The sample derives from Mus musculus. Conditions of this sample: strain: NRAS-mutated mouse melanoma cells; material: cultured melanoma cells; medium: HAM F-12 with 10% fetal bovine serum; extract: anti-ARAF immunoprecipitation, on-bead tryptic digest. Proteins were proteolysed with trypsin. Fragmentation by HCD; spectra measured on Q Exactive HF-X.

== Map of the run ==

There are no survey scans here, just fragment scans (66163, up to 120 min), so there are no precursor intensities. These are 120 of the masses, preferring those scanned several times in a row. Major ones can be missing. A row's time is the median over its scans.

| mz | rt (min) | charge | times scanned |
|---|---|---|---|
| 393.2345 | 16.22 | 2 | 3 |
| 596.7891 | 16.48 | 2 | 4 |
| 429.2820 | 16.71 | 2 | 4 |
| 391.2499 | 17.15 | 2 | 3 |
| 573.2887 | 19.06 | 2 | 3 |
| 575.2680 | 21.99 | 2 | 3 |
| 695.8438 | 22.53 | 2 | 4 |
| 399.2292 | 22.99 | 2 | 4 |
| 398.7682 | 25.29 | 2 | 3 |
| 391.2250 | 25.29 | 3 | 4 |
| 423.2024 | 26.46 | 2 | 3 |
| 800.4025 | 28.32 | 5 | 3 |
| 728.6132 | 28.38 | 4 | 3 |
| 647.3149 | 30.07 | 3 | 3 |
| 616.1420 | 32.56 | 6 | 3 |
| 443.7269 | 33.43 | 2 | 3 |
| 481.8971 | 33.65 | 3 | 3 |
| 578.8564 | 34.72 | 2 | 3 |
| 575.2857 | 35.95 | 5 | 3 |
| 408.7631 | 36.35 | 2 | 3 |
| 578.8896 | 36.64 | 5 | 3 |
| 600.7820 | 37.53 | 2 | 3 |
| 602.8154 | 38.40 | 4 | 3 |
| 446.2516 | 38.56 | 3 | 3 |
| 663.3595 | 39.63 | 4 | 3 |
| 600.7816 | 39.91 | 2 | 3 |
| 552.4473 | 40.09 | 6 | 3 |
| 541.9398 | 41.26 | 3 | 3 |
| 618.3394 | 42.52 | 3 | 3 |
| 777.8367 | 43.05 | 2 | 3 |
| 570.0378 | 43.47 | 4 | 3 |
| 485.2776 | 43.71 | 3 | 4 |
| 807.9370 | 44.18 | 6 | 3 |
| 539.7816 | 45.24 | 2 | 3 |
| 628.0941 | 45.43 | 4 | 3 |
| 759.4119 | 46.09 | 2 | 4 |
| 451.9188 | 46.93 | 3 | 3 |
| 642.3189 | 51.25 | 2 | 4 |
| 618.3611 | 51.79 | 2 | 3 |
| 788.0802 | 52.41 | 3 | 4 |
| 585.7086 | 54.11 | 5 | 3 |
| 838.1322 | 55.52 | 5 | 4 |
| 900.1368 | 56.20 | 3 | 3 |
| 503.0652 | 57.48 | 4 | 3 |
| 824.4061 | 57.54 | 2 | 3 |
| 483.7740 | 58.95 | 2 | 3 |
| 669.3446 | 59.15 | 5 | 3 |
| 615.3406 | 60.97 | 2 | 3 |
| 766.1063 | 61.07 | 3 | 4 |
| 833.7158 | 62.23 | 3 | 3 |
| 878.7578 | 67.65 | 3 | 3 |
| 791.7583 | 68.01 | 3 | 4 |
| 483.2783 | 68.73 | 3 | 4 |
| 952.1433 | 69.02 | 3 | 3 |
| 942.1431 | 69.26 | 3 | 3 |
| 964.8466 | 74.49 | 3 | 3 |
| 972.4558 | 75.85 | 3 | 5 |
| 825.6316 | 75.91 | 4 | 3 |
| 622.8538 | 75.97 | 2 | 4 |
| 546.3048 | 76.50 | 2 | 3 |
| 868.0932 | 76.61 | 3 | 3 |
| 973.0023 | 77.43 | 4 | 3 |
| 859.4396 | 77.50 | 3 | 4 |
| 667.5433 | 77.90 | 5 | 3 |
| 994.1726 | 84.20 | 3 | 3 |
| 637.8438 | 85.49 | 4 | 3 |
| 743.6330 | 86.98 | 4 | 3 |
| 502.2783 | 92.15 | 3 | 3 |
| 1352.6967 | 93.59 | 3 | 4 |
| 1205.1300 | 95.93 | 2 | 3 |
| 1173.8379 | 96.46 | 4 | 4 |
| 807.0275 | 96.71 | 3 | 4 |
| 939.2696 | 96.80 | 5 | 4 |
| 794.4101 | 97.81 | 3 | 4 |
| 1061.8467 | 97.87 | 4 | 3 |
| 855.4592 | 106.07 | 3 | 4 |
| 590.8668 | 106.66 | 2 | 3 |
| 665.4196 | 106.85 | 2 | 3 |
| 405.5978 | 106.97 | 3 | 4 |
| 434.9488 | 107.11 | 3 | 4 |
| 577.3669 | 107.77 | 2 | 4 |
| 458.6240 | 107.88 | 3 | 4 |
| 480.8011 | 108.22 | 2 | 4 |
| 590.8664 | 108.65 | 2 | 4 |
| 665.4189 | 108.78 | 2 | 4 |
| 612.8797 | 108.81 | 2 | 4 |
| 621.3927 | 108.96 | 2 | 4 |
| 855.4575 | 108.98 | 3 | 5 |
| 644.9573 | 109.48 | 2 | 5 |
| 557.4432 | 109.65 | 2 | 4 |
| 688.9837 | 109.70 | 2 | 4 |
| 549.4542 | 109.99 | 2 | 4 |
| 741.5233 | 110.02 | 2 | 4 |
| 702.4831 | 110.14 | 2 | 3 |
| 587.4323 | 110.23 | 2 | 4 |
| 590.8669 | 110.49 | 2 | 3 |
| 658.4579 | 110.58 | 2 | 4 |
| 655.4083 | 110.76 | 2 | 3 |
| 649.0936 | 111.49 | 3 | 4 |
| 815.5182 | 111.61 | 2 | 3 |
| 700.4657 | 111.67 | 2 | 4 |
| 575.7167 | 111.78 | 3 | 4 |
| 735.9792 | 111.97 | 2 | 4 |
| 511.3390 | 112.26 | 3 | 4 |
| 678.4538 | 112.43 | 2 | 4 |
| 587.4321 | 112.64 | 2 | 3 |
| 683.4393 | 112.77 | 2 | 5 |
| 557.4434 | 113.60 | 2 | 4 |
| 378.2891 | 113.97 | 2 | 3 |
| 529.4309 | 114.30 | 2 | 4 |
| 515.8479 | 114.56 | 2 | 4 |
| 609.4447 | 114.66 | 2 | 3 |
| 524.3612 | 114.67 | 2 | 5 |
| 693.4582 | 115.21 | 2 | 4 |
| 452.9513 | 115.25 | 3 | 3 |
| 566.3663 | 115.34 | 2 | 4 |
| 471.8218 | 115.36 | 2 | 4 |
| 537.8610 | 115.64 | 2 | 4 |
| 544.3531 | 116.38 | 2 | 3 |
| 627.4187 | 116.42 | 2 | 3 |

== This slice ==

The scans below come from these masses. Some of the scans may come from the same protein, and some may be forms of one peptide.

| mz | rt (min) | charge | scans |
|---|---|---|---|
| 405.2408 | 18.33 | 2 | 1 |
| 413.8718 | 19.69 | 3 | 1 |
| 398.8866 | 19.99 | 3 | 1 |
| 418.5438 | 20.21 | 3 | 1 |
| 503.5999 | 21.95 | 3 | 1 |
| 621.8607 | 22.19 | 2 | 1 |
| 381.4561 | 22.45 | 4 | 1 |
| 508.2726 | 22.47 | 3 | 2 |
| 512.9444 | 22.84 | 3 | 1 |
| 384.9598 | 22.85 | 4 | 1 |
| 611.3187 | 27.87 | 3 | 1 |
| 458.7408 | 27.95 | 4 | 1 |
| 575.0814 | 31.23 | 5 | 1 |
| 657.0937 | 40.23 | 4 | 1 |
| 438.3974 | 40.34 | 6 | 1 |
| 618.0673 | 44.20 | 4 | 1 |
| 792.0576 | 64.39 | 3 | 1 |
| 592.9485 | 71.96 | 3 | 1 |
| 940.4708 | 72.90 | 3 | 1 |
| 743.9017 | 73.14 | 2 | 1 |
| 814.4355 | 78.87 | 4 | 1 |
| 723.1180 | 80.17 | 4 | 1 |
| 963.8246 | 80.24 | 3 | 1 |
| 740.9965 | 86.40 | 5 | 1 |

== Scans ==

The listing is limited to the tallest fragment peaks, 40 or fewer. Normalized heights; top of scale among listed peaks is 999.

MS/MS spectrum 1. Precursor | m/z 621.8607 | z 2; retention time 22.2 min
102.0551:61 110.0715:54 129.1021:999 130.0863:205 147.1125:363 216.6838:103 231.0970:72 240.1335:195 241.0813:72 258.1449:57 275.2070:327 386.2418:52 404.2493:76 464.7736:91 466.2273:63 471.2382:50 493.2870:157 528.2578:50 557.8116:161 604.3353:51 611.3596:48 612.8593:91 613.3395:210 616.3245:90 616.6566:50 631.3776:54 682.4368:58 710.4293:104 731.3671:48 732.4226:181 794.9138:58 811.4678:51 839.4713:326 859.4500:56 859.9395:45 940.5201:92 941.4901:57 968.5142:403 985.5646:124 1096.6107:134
Call: GAVRLNVEEKK - 0.99
Annotated peaks: 147.1125 y1; 275.2070 y2; 404.2493 y3; 611.3596 b6; 710.4293 b7; 839.4713 b8; 968.5142 b9; 1096.6107 b10; 129.1021 y1-H2O; 130.0863 y1-NH3; 386.2418 y3-H2O; 682.4368 a7; 940.5201 a9; 612.8593 precursor-H2O²⁺; 240.1335 internal-EK-H2O; 258.1449 internal-EK; 102.0551 Imm-E

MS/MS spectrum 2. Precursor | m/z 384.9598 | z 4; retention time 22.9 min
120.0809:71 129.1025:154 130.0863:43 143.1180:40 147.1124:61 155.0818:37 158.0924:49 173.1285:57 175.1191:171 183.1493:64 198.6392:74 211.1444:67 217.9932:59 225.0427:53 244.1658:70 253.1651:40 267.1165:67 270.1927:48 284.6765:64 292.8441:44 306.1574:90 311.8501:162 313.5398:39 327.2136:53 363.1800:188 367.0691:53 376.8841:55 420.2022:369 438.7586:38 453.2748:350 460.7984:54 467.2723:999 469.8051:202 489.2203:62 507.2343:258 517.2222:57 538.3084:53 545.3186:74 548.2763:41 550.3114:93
Call: LRGPGGPR(me2)GGPSGGMR - 0.85
Annotated peaks: 175.1191 y1; 306.1574 y2; 363.1800 y3; 420.2022 y4; 507.2343 y5; 270.1927 b2; 327.2136 b3; 538.3084 b6; 438.7586 b9²⁺; 292.8441 b9³⁺; 467.2723 b10²⁺; 311.8501 b10³⁺; 158.0924 y1-NH3; 489.2203 y5-H2O; 548.2763 y12-H2O²⁺; 253.1651 b2-NH3; 550.3114 b12-H2O²⁺; 155.0818 internal-GP

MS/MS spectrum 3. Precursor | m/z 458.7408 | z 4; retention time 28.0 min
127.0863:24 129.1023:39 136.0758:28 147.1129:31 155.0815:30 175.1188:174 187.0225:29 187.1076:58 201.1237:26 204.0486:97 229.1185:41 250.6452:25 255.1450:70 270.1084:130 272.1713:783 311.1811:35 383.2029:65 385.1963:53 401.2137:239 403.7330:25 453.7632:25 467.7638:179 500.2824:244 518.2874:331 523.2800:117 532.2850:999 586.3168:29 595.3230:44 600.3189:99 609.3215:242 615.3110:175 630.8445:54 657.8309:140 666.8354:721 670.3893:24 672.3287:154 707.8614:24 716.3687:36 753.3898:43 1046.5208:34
Call: GPRPIREAGEPGDVEPR - 0.99
Annotated peaks: 175.1188 y1; 272.1713 y2; 401.2137 y3; 500.2824 y4; 250.6452 y4²⁺; 615.3110 y5; 672.3287 y6; 385.1963 y7²⁺; 155.0815 b2; 311.1811 b3; 403.7330 b7²⁺; 467.7638 b9²⁺; 532.2850 b10²⁺; 609.3215 b12²⁺; 666.8354 b13²⁺; 716.3687 b14²⁺; 255.1450 y2-NH3; 383.2029 y3-H2O; 523.2800 b10-H2O²⁺; 600.3189 b12-H2O²⁺; 657.8309 b13-H2O²⁺; 707.8614 b14-NH3²⁺; 127.0863 a2; 201.1237 internal-VE-CO; 229.1185 internal-VE; 270.1084 internal-PGD

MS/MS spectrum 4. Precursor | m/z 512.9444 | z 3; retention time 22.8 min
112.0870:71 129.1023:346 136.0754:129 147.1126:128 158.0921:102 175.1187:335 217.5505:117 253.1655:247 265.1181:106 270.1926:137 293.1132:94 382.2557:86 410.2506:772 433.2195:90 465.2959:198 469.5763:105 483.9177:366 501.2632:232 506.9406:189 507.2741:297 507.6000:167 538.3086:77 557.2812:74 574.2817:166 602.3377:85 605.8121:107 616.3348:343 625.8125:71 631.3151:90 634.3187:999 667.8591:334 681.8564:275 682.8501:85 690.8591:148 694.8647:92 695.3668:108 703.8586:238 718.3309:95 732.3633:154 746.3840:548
Call: LRGPGGPR(me2)GGPSGGMR - 0.40
Annotated peaks: 175.1187 y1; 718.3309 y8; 557.2812 y12²⁺; 605.8121 y13²⁺; 634.3187 y14²⁺; 270.1926 b2; 538.3086 b6; 410.2506 b8²⁺; 616.3348 b14²⁺; 681.8564 b15²⁺; 158.0921 y1-NH3; 703.8586 y15-NH3²⁺; 253.1655 b2-NH3; 506.9406 precursor-H2O³⁺; 112.0870 Imm-R-NH3; 507.2741 precursor-H2O³⁺ iso1

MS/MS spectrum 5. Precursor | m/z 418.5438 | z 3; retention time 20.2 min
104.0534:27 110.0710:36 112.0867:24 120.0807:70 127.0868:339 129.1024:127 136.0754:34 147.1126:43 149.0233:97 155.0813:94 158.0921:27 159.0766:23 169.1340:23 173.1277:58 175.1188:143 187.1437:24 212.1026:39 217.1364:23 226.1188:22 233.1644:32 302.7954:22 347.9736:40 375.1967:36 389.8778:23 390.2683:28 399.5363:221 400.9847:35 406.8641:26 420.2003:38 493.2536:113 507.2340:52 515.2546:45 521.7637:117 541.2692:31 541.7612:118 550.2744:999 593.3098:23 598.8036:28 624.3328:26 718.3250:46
Relative to scan 2, this peptide measures about 283.20 Da lighter. The peaks in common include scan 2's y1, y4 and y5.
Call: GPGGPR(me)GGPSGGMR - 0.85
Annotated peaks: 175.1188 y1; 420.2003 y4; 507.2340 y5; 718.3250 y8; 493.2536 y10²⁺; 521.7637 y11²⁺; 550.2744 y12²⁺; 598.8036 y13²⁺; 399.5363 y13³⁺; 155.0813 b2; 212.1026 b3; 593.3098 b7; 158.0921 y1-NH3; 541.2692 y12-H2O²⁺; 541.7612 y12-NH3²⁺; 127.0868 a2; 104.0534 Imm-M; 112.0867 Imm-R-NH3

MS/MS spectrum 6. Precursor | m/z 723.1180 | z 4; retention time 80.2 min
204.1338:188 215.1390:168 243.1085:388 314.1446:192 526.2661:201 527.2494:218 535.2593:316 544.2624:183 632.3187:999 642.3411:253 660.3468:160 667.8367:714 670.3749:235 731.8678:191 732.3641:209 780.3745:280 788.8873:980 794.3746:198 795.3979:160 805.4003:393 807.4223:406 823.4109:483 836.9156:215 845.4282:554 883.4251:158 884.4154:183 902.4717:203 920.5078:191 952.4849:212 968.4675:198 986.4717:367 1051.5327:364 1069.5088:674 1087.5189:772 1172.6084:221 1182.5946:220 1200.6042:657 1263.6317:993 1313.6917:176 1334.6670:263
Call: EFVRQYYTLLNQAPDMLHRFYGK - 0.99
Annotated peaks: 204.1338 y2; 807.4223 y6; 920.5078 y7; 1263.6317 y10; 632.3187 y10²⁺; 1334.6670 y11; 667.8367 y11²⁺; 731.8678 y12²⁺; 788.8873 y13²⁺; 526.2661 y13³⁺; 845.4282 y14²⁺; 952.4849 y16²⁺; 660.3468 b5; 823.4109 b6; 986.4717 b7; 1087.5189 b8; 544.2624 b8²⁺; 1200.6042 b9; 1313.6917 b10; 780.3745 y13-NH3²⁺; 836.9156 y14-NH3²⁺; 642.3411 b5-H2O; 805.4003 b6-H2O; 968.4675 b7-H2O; 1069.5088 b8-H2O; 535.2593 b8-H2O²⁺; 1182.5946 b9-H2O; 1172.6084 a9; 215.1390 internal-TL; 243.1085 internal-NQ; 314.1446 internal-NQA; 732.3641 y12²⁺ iso1

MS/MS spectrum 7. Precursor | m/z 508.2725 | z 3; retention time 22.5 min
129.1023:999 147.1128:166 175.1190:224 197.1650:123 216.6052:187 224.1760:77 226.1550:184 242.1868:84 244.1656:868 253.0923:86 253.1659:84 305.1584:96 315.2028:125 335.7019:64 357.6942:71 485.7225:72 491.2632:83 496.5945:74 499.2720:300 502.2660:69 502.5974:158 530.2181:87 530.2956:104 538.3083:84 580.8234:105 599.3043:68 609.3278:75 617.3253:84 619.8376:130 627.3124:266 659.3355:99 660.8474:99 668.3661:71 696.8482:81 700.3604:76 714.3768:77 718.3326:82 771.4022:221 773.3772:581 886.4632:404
Call: LRGPGGPR(me)GGPSGGMR - 0.40
Annotated peaks: 175.1190 y1; 718.3326 y8; 627.3124 y14²⁺; 538.3083 b6; 580.8234 b13²⁺; 609.3278 b14²⁺; 696.8482 y15-NH3²⁺; 253.1659 b2-NH3; 502.2660 precursor-H2O³⁺; 502.5974 precursor-NH3³⁺

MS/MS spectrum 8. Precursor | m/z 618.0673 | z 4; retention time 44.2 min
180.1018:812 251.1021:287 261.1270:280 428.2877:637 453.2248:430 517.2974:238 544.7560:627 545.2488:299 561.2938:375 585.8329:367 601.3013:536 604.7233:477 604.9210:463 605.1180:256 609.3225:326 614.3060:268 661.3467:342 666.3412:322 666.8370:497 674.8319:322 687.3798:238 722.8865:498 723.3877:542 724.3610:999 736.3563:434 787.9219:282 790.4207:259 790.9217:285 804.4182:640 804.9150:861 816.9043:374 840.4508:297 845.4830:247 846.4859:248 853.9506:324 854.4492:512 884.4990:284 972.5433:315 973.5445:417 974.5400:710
Call: MVRHPDSHQLFIGNLPHEVDK - 0.90
Annotated peaks: 724.3610 y6; 561.2938 y10²⁺; 736.3563 b6; 544.7560 b9²⁺; 601.3013 b10²⁺; 674.8319 b11²⁺; 816.9043 b14²⁺

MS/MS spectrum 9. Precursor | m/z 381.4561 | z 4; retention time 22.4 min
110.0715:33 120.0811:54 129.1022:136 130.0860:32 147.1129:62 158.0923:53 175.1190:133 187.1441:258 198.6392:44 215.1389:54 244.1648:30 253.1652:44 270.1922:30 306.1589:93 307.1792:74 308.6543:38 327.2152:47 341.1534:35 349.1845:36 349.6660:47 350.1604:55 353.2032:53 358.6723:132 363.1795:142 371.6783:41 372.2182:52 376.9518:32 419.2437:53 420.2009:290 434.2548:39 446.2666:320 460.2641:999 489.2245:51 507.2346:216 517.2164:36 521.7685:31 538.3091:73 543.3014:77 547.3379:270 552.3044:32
Against scan 5, the neutral mass is about 269.19 Da heavier. Shared peaks include that scan's y1, y4, y5 and y11²⁺.
Call: LRGPGGPR(me)GGPSGGMR - 0.85
Annotated peaks: 175.1190 y1; 306.1589 y2; 363.1795 y3; 420.2009 y4; 507.2346 y5; 521.7685 y11²⁺; 270.1922 b2; 327.2152 b3; 538.3091 b6; 460.2641 b10²⁺; 307.1792 b10³⁺; 552.3044 b12²⁺; 158.0923 y1-NH3; 489.2245 y5-H2O; 253.1652 b2-NH3; 543.3014 b12-H2O²⁺; 376.9518 precursor-H2O⁴⁺

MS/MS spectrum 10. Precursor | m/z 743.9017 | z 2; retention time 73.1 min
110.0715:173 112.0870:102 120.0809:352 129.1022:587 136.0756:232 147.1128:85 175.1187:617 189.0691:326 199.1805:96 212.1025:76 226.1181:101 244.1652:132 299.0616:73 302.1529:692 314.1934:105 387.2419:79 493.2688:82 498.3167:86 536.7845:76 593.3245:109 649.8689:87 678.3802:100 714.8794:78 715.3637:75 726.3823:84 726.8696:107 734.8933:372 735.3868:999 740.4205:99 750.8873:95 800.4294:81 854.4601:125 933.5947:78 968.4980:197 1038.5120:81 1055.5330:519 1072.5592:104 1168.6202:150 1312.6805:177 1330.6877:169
Call: MGLLSNNNQALRR - 0.99
Annotated peaks: 175.1187 y1; 493.2688 y8²⁺; 1072.5592 y9; 536.7845 y9²⁺; 593.3245 y10²⁺; 649.8689 y11²⁺; 678.3802 y12²⁺; 189.0691 b2; 302.1529 b3; 1312.6805 b12; 314.1934 y2-NH3; 498.3167 y4-NH3; 740.4205 y6-NH3; 854.4601 y7-NH3; 968.4980 y8-NH3; 1055.5330 y9-NH3; 1168.6202 y10-NH3; 734.8933 precursor-H2O²⁺; 735.3868 precursor-NH3²⁺; 112.0870 Imm-R-NH3

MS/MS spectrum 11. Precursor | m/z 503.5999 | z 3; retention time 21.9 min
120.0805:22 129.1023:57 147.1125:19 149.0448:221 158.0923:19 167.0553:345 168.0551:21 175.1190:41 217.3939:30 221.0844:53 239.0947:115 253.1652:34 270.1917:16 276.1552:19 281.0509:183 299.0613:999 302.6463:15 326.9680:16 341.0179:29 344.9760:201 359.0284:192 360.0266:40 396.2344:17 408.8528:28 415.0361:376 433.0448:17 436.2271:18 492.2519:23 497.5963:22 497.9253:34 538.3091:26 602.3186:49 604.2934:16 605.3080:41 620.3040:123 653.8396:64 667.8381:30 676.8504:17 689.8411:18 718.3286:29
Relative to scan 9, the neutral mass is about 14.02 Da lighter. Shared peaks include scan 9's b2, b6 and y1.
Call: LRGPGGPRGGPSGGMR - 0.90
Annotated peaks: 175.1190 y1; 302.6463 y6²⁺; 718.3286 y8; 620.3040 y14²⁺; 270.1917 b2; 538.3091 b6; 396.2344 b8²⁺; 602.3186 b14²⁺; 667.8381 b15²⁺; 158.0923 y1-NH3; 689.8411 y15-NH3²⁺; 253.1652 b2-NH3; 497.5963 precursor-H2O³⁺; 497.9253 precursor-NH3³⁺

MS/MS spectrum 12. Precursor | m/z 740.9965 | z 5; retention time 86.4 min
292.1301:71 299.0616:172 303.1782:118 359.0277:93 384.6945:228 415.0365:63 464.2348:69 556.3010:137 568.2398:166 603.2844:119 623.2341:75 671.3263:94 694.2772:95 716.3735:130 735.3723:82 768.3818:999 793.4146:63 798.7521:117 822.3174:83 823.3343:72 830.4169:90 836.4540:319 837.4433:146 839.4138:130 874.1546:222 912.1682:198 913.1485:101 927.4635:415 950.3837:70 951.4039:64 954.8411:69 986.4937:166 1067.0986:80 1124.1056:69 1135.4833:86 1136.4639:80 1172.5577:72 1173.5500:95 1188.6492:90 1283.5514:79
Call: VMEKPSPLLVGREFVRQYYTLLNQAPDMLHR - 0.90
Annotated peaks: 556.3010 y4; 671.3263 y5; 768.3818 y6; 384.6945 y6²⁺; 839.4138 y7; 798.7521 b20³⁺; 836.4540 b21³⁺; 874.1546 b22³⁺; 912.1682 b23³⁺; 954.8411 b24³⁺; 1188.6492 b20-H2O²⁺; 292.1301 internal-QY

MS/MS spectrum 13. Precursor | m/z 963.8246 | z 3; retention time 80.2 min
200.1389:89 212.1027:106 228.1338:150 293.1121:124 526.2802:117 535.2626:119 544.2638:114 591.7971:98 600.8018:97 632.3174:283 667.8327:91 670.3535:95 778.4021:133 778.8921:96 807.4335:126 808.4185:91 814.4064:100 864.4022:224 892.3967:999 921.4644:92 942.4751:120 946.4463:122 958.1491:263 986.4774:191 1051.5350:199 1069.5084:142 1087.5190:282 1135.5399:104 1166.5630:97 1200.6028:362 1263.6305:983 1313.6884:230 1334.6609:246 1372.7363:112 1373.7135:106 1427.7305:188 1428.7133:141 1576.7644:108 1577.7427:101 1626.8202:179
Same neutral mass as scan 6, at another charge and at about the same time. Shared peaks include scan 6's b8²⁺, b9, b10, y6, y10, y10²⁺, y11 and y11²⁺.
Call: EFVRQYYTLLNQAPDMLHRFYGK - 0.90
Annotated peaks: 807.4335 y6; 1051.5350 y8; 526.2802 y8²⁺; 1166.5630 y9; 1263.6305 y10; 632.3174 y10²⁺; 1334.6609 y11; 667.8327 y11²⁺; 1576.7644 y13; 986.4774 b7; 1087.5190 b8; 544.2638 b8²⁺; 1200.6028 b9; 600.8018 b9²⁺; 1313.6884 b10; 1427.7305 b11; 778.4021 b12²⁺; 1626.8202 b13; 1069.5084 b8-H2O; 535.2626 b8-H2O²⁺; 591.7971 b9-H2O²⁺; 958.1491 precursor-NH3³⁺; 200.1389 internal-LN-CO; 228.1338 internal-LN

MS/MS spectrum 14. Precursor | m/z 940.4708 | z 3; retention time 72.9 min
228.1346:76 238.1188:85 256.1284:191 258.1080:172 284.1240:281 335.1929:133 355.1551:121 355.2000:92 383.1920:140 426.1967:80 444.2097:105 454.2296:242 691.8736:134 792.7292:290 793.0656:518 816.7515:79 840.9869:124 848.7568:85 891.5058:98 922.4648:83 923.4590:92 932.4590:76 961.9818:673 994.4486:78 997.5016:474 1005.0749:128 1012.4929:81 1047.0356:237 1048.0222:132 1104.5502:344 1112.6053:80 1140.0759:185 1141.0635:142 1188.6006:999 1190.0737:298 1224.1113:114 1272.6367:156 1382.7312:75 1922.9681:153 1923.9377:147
Call: STSPAPADVAPAQEDLRTFSWASVTSK - 0.90
Annotated peaks: 335.1929 y3; 1382.7312 y12; 691.8736 y12²⁺; 1922.9681 y17; 961.9818 y17²⁺; 997.5016 y18²⁺; 1047.0356 y19²⁺; 1104.5502 y20²⁺; 1140.0759 y21²⁺; 1188.6006 y22²⁺; 1224.1113 y23²⁺; 1272.6367 y24²⁺; 848.7568 y24³⁺; 444.2097 b5; 258.1080 b3-H2O; 426.1967 b5-H2O; 238.1188 internal-SPA-H2O; 256.1284 internal-SPA; 284.1240 internal-PAD; 383.1920 internal-PADV; 454.2296 internal-PADVA

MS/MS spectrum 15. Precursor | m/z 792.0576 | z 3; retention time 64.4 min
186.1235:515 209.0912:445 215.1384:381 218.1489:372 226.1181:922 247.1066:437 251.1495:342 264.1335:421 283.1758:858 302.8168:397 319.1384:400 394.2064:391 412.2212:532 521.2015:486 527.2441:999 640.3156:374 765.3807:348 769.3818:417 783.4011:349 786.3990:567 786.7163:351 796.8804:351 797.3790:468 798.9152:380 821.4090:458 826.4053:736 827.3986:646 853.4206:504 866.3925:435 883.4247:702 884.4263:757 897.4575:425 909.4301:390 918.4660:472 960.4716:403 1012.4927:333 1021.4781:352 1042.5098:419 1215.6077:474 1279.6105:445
Call: QYYTLLNQAPDM(ox)LHRFYGK - 0.60
Annotated peaks: 1279.6105 y10; 640.3156 y10²⁺; 796.8804 y13²⁺; 853.4206 y14²⁺; 186.1235 y2-H2O; 765.3807 b6-NH3; 264.1335 a2; 786.3990 precursor-NH3³⁺; 797.3790 y13²⁺ iso1

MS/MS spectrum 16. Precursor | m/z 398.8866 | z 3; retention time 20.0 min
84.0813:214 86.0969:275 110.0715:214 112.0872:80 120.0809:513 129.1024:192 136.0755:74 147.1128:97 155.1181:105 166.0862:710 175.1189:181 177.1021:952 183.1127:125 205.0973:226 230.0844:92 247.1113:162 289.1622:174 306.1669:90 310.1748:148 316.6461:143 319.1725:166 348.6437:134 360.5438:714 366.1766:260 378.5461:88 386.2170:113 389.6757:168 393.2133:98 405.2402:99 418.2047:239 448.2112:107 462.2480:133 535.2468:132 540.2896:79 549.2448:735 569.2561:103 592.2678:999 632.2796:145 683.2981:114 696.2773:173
Call: DNRLRGPGGPR - 0.90
Annotated peaks: 175.1189 y1; 386.2170 y4; 540.2896 y6; 405.2402 y8²⁺; 360.5438 y10³⁺; 462.2480 b9²⁺; 393.2133 precursor-NH3³⁺; 86.0969 Imm-L/I; 112.0872 Imm-R-NH3
Further peaks fit a co-eluting peptide: VM(ox)MEGGR, charge 2, m/z 398.18; its peaks: 247.1113 b2; 289.1622 y3; 418.2047 y4; 549.2448 y5; 696.2773 y6

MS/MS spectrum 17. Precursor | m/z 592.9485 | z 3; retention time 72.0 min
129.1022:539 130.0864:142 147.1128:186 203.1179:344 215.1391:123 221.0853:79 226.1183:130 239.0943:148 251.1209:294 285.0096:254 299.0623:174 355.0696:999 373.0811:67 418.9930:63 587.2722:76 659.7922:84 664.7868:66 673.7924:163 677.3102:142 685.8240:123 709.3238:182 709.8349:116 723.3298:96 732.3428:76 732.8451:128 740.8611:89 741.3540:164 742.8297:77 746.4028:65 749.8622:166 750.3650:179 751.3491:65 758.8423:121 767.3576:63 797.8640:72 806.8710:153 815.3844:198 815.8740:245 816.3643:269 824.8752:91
Call: FMQTFVLAPEGSVANK with a calcium ion in place of two protons (+37.947 Da); the site is not settled - 0.40
Annotated peaks: 147.1128 y1; 685.8240 y13²⁺; 749.8622 y14²⁺; 815.3844 y15²⁺; 129.1022 y1-H2O; 130.0864 y1-NH3; 677.3102 y13-NH3²⁺; 740.8611 y14-H2O²⁺; 741.3540 y14-NH3²⁺; 806.8710 y15-NH3²⁺; 251.1209 a2; 587.2722 precursor-NH3³⁺; 750.3650 y14²⁺ iso1

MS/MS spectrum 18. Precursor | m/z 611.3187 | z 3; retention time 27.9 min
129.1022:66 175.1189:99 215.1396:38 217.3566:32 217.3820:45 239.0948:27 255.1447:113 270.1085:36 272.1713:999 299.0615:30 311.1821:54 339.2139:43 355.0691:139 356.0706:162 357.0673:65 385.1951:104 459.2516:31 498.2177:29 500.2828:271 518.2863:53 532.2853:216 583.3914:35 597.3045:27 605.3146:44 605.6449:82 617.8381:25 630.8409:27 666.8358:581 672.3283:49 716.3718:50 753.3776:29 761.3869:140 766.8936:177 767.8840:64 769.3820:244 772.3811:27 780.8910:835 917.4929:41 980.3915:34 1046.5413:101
The same neutral mass as scan 3, in a different charge state and at about the same time. Shared peaks include scan 3's b10²⁺, b13²⁺, b14²⁺, y1, y2, y4, y6 and y7²⁺.
Call: GPRPIREAGEPGDVEPR - 0.99
Annotated peaks: 175.1189 y1; 272.1713 y2; 500.2828 y4; 672.3283 y6; 769.3820 y7; 385.1951 y7²⁺; 761.3869 y14²⁺; 311.1821 b3; 339.2139 b6²⁺; 532.2853 b10²⁺; 666.8358 b13²⁺; 716.3718 b14²⁺; 780.8910 b15²⁺; 255.1447 y2-NH3; 597.3045 y5-H2O; 917.4929 b9-NH3; 459.2516 b9-NH3²⁺; 1046.5413 b10-NH3; 772.3811 b15-NH3²⁺; 605.3146 precursor-H2O³⁺; 605.6449 precursor-NH3³⁺; 270.1085 internal-PGD; 498.2177 internal-PGDVE

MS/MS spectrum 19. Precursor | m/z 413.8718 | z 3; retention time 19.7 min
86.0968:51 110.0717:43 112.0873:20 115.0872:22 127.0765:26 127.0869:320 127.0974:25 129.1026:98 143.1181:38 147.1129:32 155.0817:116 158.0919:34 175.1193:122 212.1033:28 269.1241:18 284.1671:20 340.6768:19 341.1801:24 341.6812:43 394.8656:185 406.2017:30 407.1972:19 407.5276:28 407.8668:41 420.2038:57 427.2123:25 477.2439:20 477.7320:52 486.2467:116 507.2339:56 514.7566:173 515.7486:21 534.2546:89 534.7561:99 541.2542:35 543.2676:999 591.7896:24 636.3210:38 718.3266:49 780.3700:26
Against scan 5, this peptide measures about 14.02 Da lighter. Shared peaks include that scan's b2, b3, y1, y4, y5 and y8. Moved by the same mass, divided by the ion's charge: scan 5's y10²⁺ to 486.2467, y11²⁺ to 514.7566, y12²⁺ to 543.2676, y13²⁺ to 591.7896, y13³⁺ to 394.8656.
Call: GPGGPRGGPSGGMR - 0.99
Annotated peaks: 175.1193 y1; 420.2038 y4; 507.2339 y5; 718.3266 y8; 486.2467 y10²⁺; 514.7566 y11²⁺; 543.2676 y12²⁺; 591.7896 y13²⁺; 394.8656 y13³⁺; 155.0817 b2; 212.1033 b3; 269.1241 b4; 636.3210 b8; 158.0919 y1-NH3; 477.2439 y10-H2O²⁺; 477.7320 y10-NH3²⁺; 534.7561 y12-NH3²⁺; 127.0869 a2; 407.8668 precursor-H2O³⁺; 112.0873 Imm-R-NH3

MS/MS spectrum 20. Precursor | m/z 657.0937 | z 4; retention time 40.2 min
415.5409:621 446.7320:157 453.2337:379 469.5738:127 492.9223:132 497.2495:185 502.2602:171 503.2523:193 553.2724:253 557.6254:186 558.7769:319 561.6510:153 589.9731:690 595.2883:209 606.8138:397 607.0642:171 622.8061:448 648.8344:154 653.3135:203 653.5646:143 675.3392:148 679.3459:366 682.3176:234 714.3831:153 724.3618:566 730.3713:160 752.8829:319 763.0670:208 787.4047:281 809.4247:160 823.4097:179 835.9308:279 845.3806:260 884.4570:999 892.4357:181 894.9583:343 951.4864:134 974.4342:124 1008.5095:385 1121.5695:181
Against scan 8, the neutral mass is about 156.11 Da heavier. Shared peaks include scan 8's y6. Moved by the same mass, divided by the ion's charge: scan 8's b9²⁺ to 622.8061 (b10²⁺ here), b10²⁺ to 679.3459 (b11²⁺ here), b11²⁺ to 752.8829 (b12²⁺ here), b14²⁺ to 894.9583 (b15²⁺ here).
Call: RMVRHPDSHQLFIGNLPHEVDK - 0.90
Annotated peaks: 724.3618 y6; 951.4864 y8; 1008.5095 y9; 446.7320 b7²⁺; 558.7769 b9²⁺; 622.8061 b10²⁺; 415.5409 b10³⁺; 679.3459 b11²⁺; 453.2337 b11³⁺; 752.8829 b12²⁺; 502.2602 b12³⁺; 809.4247 b13²⁺; 894.9583 b15²⁺

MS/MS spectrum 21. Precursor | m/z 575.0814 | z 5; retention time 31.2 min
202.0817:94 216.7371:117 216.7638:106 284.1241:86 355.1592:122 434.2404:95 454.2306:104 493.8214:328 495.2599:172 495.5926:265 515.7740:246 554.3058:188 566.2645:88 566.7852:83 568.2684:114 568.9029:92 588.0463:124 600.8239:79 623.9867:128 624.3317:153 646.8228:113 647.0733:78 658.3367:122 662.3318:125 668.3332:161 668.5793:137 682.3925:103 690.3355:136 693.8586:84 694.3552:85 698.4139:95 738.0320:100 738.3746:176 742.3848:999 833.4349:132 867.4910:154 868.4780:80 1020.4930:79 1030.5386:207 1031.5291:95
Call: NSSYAHGGLDSNGKPADAVYGQKEIHR - 0.90
Annotated peaks: 554.3058 y4; 682.3925 y5; 867.4910 y7; 434.2404 y7²⁺; 1030.5386 y8; 515.7740 y8²⁺; 600.8239 y10²⁺; 658.3367 y11²⁺; 693.8586 y12²⁺; 742.3848 y13²⁺; 495.2599 y13³⁺; 623.9867 y17³⁺; 662.3318 y18³⁺; 738.0320 y21³⁺; 202.0817 b2; 284.1241 internal-PAD; 355.1592 internal-PADA; 454.2306 internal-PADAV; 495.5926 y13³⁺ iso1; 694.3552 y12²⁺ iso1

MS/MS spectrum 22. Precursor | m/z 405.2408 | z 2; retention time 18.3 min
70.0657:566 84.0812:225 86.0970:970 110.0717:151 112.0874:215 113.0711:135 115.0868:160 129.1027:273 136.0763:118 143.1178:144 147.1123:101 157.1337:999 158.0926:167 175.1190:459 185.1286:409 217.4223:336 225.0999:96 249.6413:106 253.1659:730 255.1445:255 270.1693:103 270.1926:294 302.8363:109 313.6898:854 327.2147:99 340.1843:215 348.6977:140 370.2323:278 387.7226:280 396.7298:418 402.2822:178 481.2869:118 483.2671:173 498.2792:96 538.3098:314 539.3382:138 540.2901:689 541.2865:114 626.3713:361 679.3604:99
Against scan 11, this peptide measures about 699.31 Da lighter. Recurring here: that scan's b2, b6 and y1.
Call: LRGPGGPR - 0.99
Annotated peaks: 175.1190 y1; 483.2671 y5; 540.2901 y6; 348.6977 y7²⁺; 270.1926 b2; 327.2147 b3; 481.2869 b5; 538.3098 b6; 158.0926 y1-NH3; 255.1445 y2-NH3; 679.3604 y7-NH3; 340.1843 y7-NH3²⁺; 253.1659 b2-NH3; 396.7298 precursor-NH3²⁺; 70.0657 Imm-P; 86.0970 Imm-L/I; 112.0874 Imm-R-NH3

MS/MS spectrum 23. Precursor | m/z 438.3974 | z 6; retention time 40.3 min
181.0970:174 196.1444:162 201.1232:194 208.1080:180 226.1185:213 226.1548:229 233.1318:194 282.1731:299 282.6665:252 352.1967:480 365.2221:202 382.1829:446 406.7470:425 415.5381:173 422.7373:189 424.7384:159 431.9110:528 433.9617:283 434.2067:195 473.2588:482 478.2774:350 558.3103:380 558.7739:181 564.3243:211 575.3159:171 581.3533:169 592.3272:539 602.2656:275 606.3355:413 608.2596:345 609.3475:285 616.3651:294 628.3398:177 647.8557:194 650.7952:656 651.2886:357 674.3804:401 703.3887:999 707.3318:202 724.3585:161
The same neutral mass as scan 20, in a different charge state and at about the same time. Recurring here: scan 20's b9²⁺, b10³⁺ and y6.
Call: RMVRHPDSHQLFIGNLPHEVDK - 0.60
Annotated peaks: 724.3585 y6; 558.7739 b9²⁺; 415.5381 b10³⁺; 707.3318 y6-NH3

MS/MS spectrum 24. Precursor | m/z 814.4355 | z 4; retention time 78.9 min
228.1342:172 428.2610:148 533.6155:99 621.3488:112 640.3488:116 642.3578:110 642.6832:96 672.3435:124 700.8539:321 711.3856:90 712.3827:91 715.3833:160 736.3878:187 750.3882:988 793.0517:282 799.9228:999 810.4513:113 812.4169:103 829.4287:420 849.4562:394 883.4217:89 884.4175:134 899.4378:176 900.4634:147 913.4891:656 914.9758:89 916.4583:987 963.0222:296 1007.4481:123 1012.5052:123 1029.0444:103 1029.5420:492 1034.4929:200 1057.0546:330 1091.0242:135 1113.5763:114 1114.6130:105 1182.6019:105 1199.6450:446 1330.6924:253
Call: IRHVDAHATLNDGVVVQVMGLLSNNNQALR - 0.99
Annotated peaks: 715.3833 y6; 916.4583 y8; 1029.5420 y9; 1199.6450 y11; 1330.6924 y12; 621.3488 b5; 829.4287 b7; 900.4634 b8; 1114.6130 b10; 672.3435 b12²⁺; 700.8539 b13²⁺; 750.3882 b14²⁺; 799.9228 b15²⁺; 533.6155 b15³⁺; 849.4562 b16²⁺; 913.4891 b17²⁺; 963.0222 b18²⁺; 642.3578 b18³⁺; 1057.0546 b20²⁺; 1113.5763 b21²⁺; 899.4378 y8-NH3; 1012.5052 y9-NH3; 1182.6019 y11-NH3; 812.4169 b7-NH3; 228.1342 internal-LN

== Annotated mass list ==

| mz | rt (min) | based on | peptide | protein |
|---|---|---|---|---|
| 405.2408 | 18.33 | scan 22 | LRGPGGPR | G3bp1 |
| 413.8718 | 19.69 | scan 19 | GPGGPRGGPSGGMR | G3bp1 |
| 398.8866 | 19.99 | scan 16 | DNRLRGPGGPR | G3bp1 |
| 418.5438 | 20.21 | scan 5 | GPGGPR(me)GGPSGGMR | G3bp1 |
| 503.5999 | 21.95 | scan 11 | LRGPGGPRGGPSGGMR | G3bp1 |
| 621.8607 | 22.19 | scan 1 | GAVRLNVEEKK | G3bp1 |
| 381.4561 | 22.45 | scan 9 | LRGPGGPR(me)GGPSGGMR | G3bp1 |
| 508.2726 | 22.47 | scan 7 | LRGPGGPR(me)GGPSGGMR (only a guess) | G3bp1, if the peptide is right |
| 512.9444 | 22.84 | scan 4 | LRGPGGPR(me2)GGPSGGMR (only a guess) | G3bp1, if the peptide is right |
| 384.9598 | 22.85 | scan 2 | LRGPGGPR(me2)GGPSGGMR | G3bp1 |
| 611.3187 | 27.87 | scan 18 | GPRPIREAGEPGDVEPR | G3bp1 |
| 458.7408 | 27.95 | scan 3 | GPRPIREAGEPGDVEPR | G3bp1 |
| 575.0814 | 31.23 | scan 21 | NSSYAHGGLDSNGKPADAVYGQKEIHR | G3bp1 |
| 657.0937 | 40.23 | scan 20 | RMVRHPDSHQLFIGNLPHEVDK | G3bp1 |
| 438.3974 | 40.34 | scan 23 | RMVRHPDSHQLFIGNLPHEVDK (uncertain) | G3bp1, if the peptide is right |
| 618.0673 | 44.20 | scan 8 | MVRHPDSHQLFIGNLPHEVDK | G3bp1 |
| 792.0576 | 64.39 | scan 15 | QYYTLLNQAPDM(ox)LHRFYGK (uncertain) | G3bp1, if the peptide is right |
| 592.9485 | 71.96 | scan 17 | FMQTFVLAPEGSVANK and a calcium ion in place of two protons (+37.947 Da), position not fixed by the fragments (only a guess) | G3bp1, if the peptide is right |
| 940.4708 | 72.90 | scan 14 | STSPAPADVAPAQEDLRTFSWASVTSK | G3bp1 |
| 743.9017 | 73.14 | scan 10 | MGLLSNNNQALRR | G3bp1 |
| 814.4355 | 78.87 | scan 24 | IRHVDAHATLNDGVVVQVMGLLSNNNQALR | G3bp1 |
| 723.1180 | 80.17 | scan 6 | EFVRQYYTLLNQAPDMLHRFYGK | G3bp1 |
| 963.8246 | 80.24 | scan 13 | EFVRQYYTLLNQAPDMLHRFYGK | G3bp1 |
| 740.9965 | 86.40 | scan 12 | VMEKPSPLLVGREFVRQYYTLLNQAPDMLHR | G3bp1 |

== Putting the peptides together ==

- Scans 1, 2, 3, 5, 6, 8, 9, 10, 11, 12, 13, 14, 16, 18, 19, 20, 21, 22 and 24: 14 peptides of Ras GTPase-activating protein-binding protein 1 (G3bp1, P97855). These scans cover residues 2-63, 77-107, 229-255, 313-351, 402-412 and 423-441 of its 465 residues. Scans 4, 7, 15, 17 and 23 may belong here too.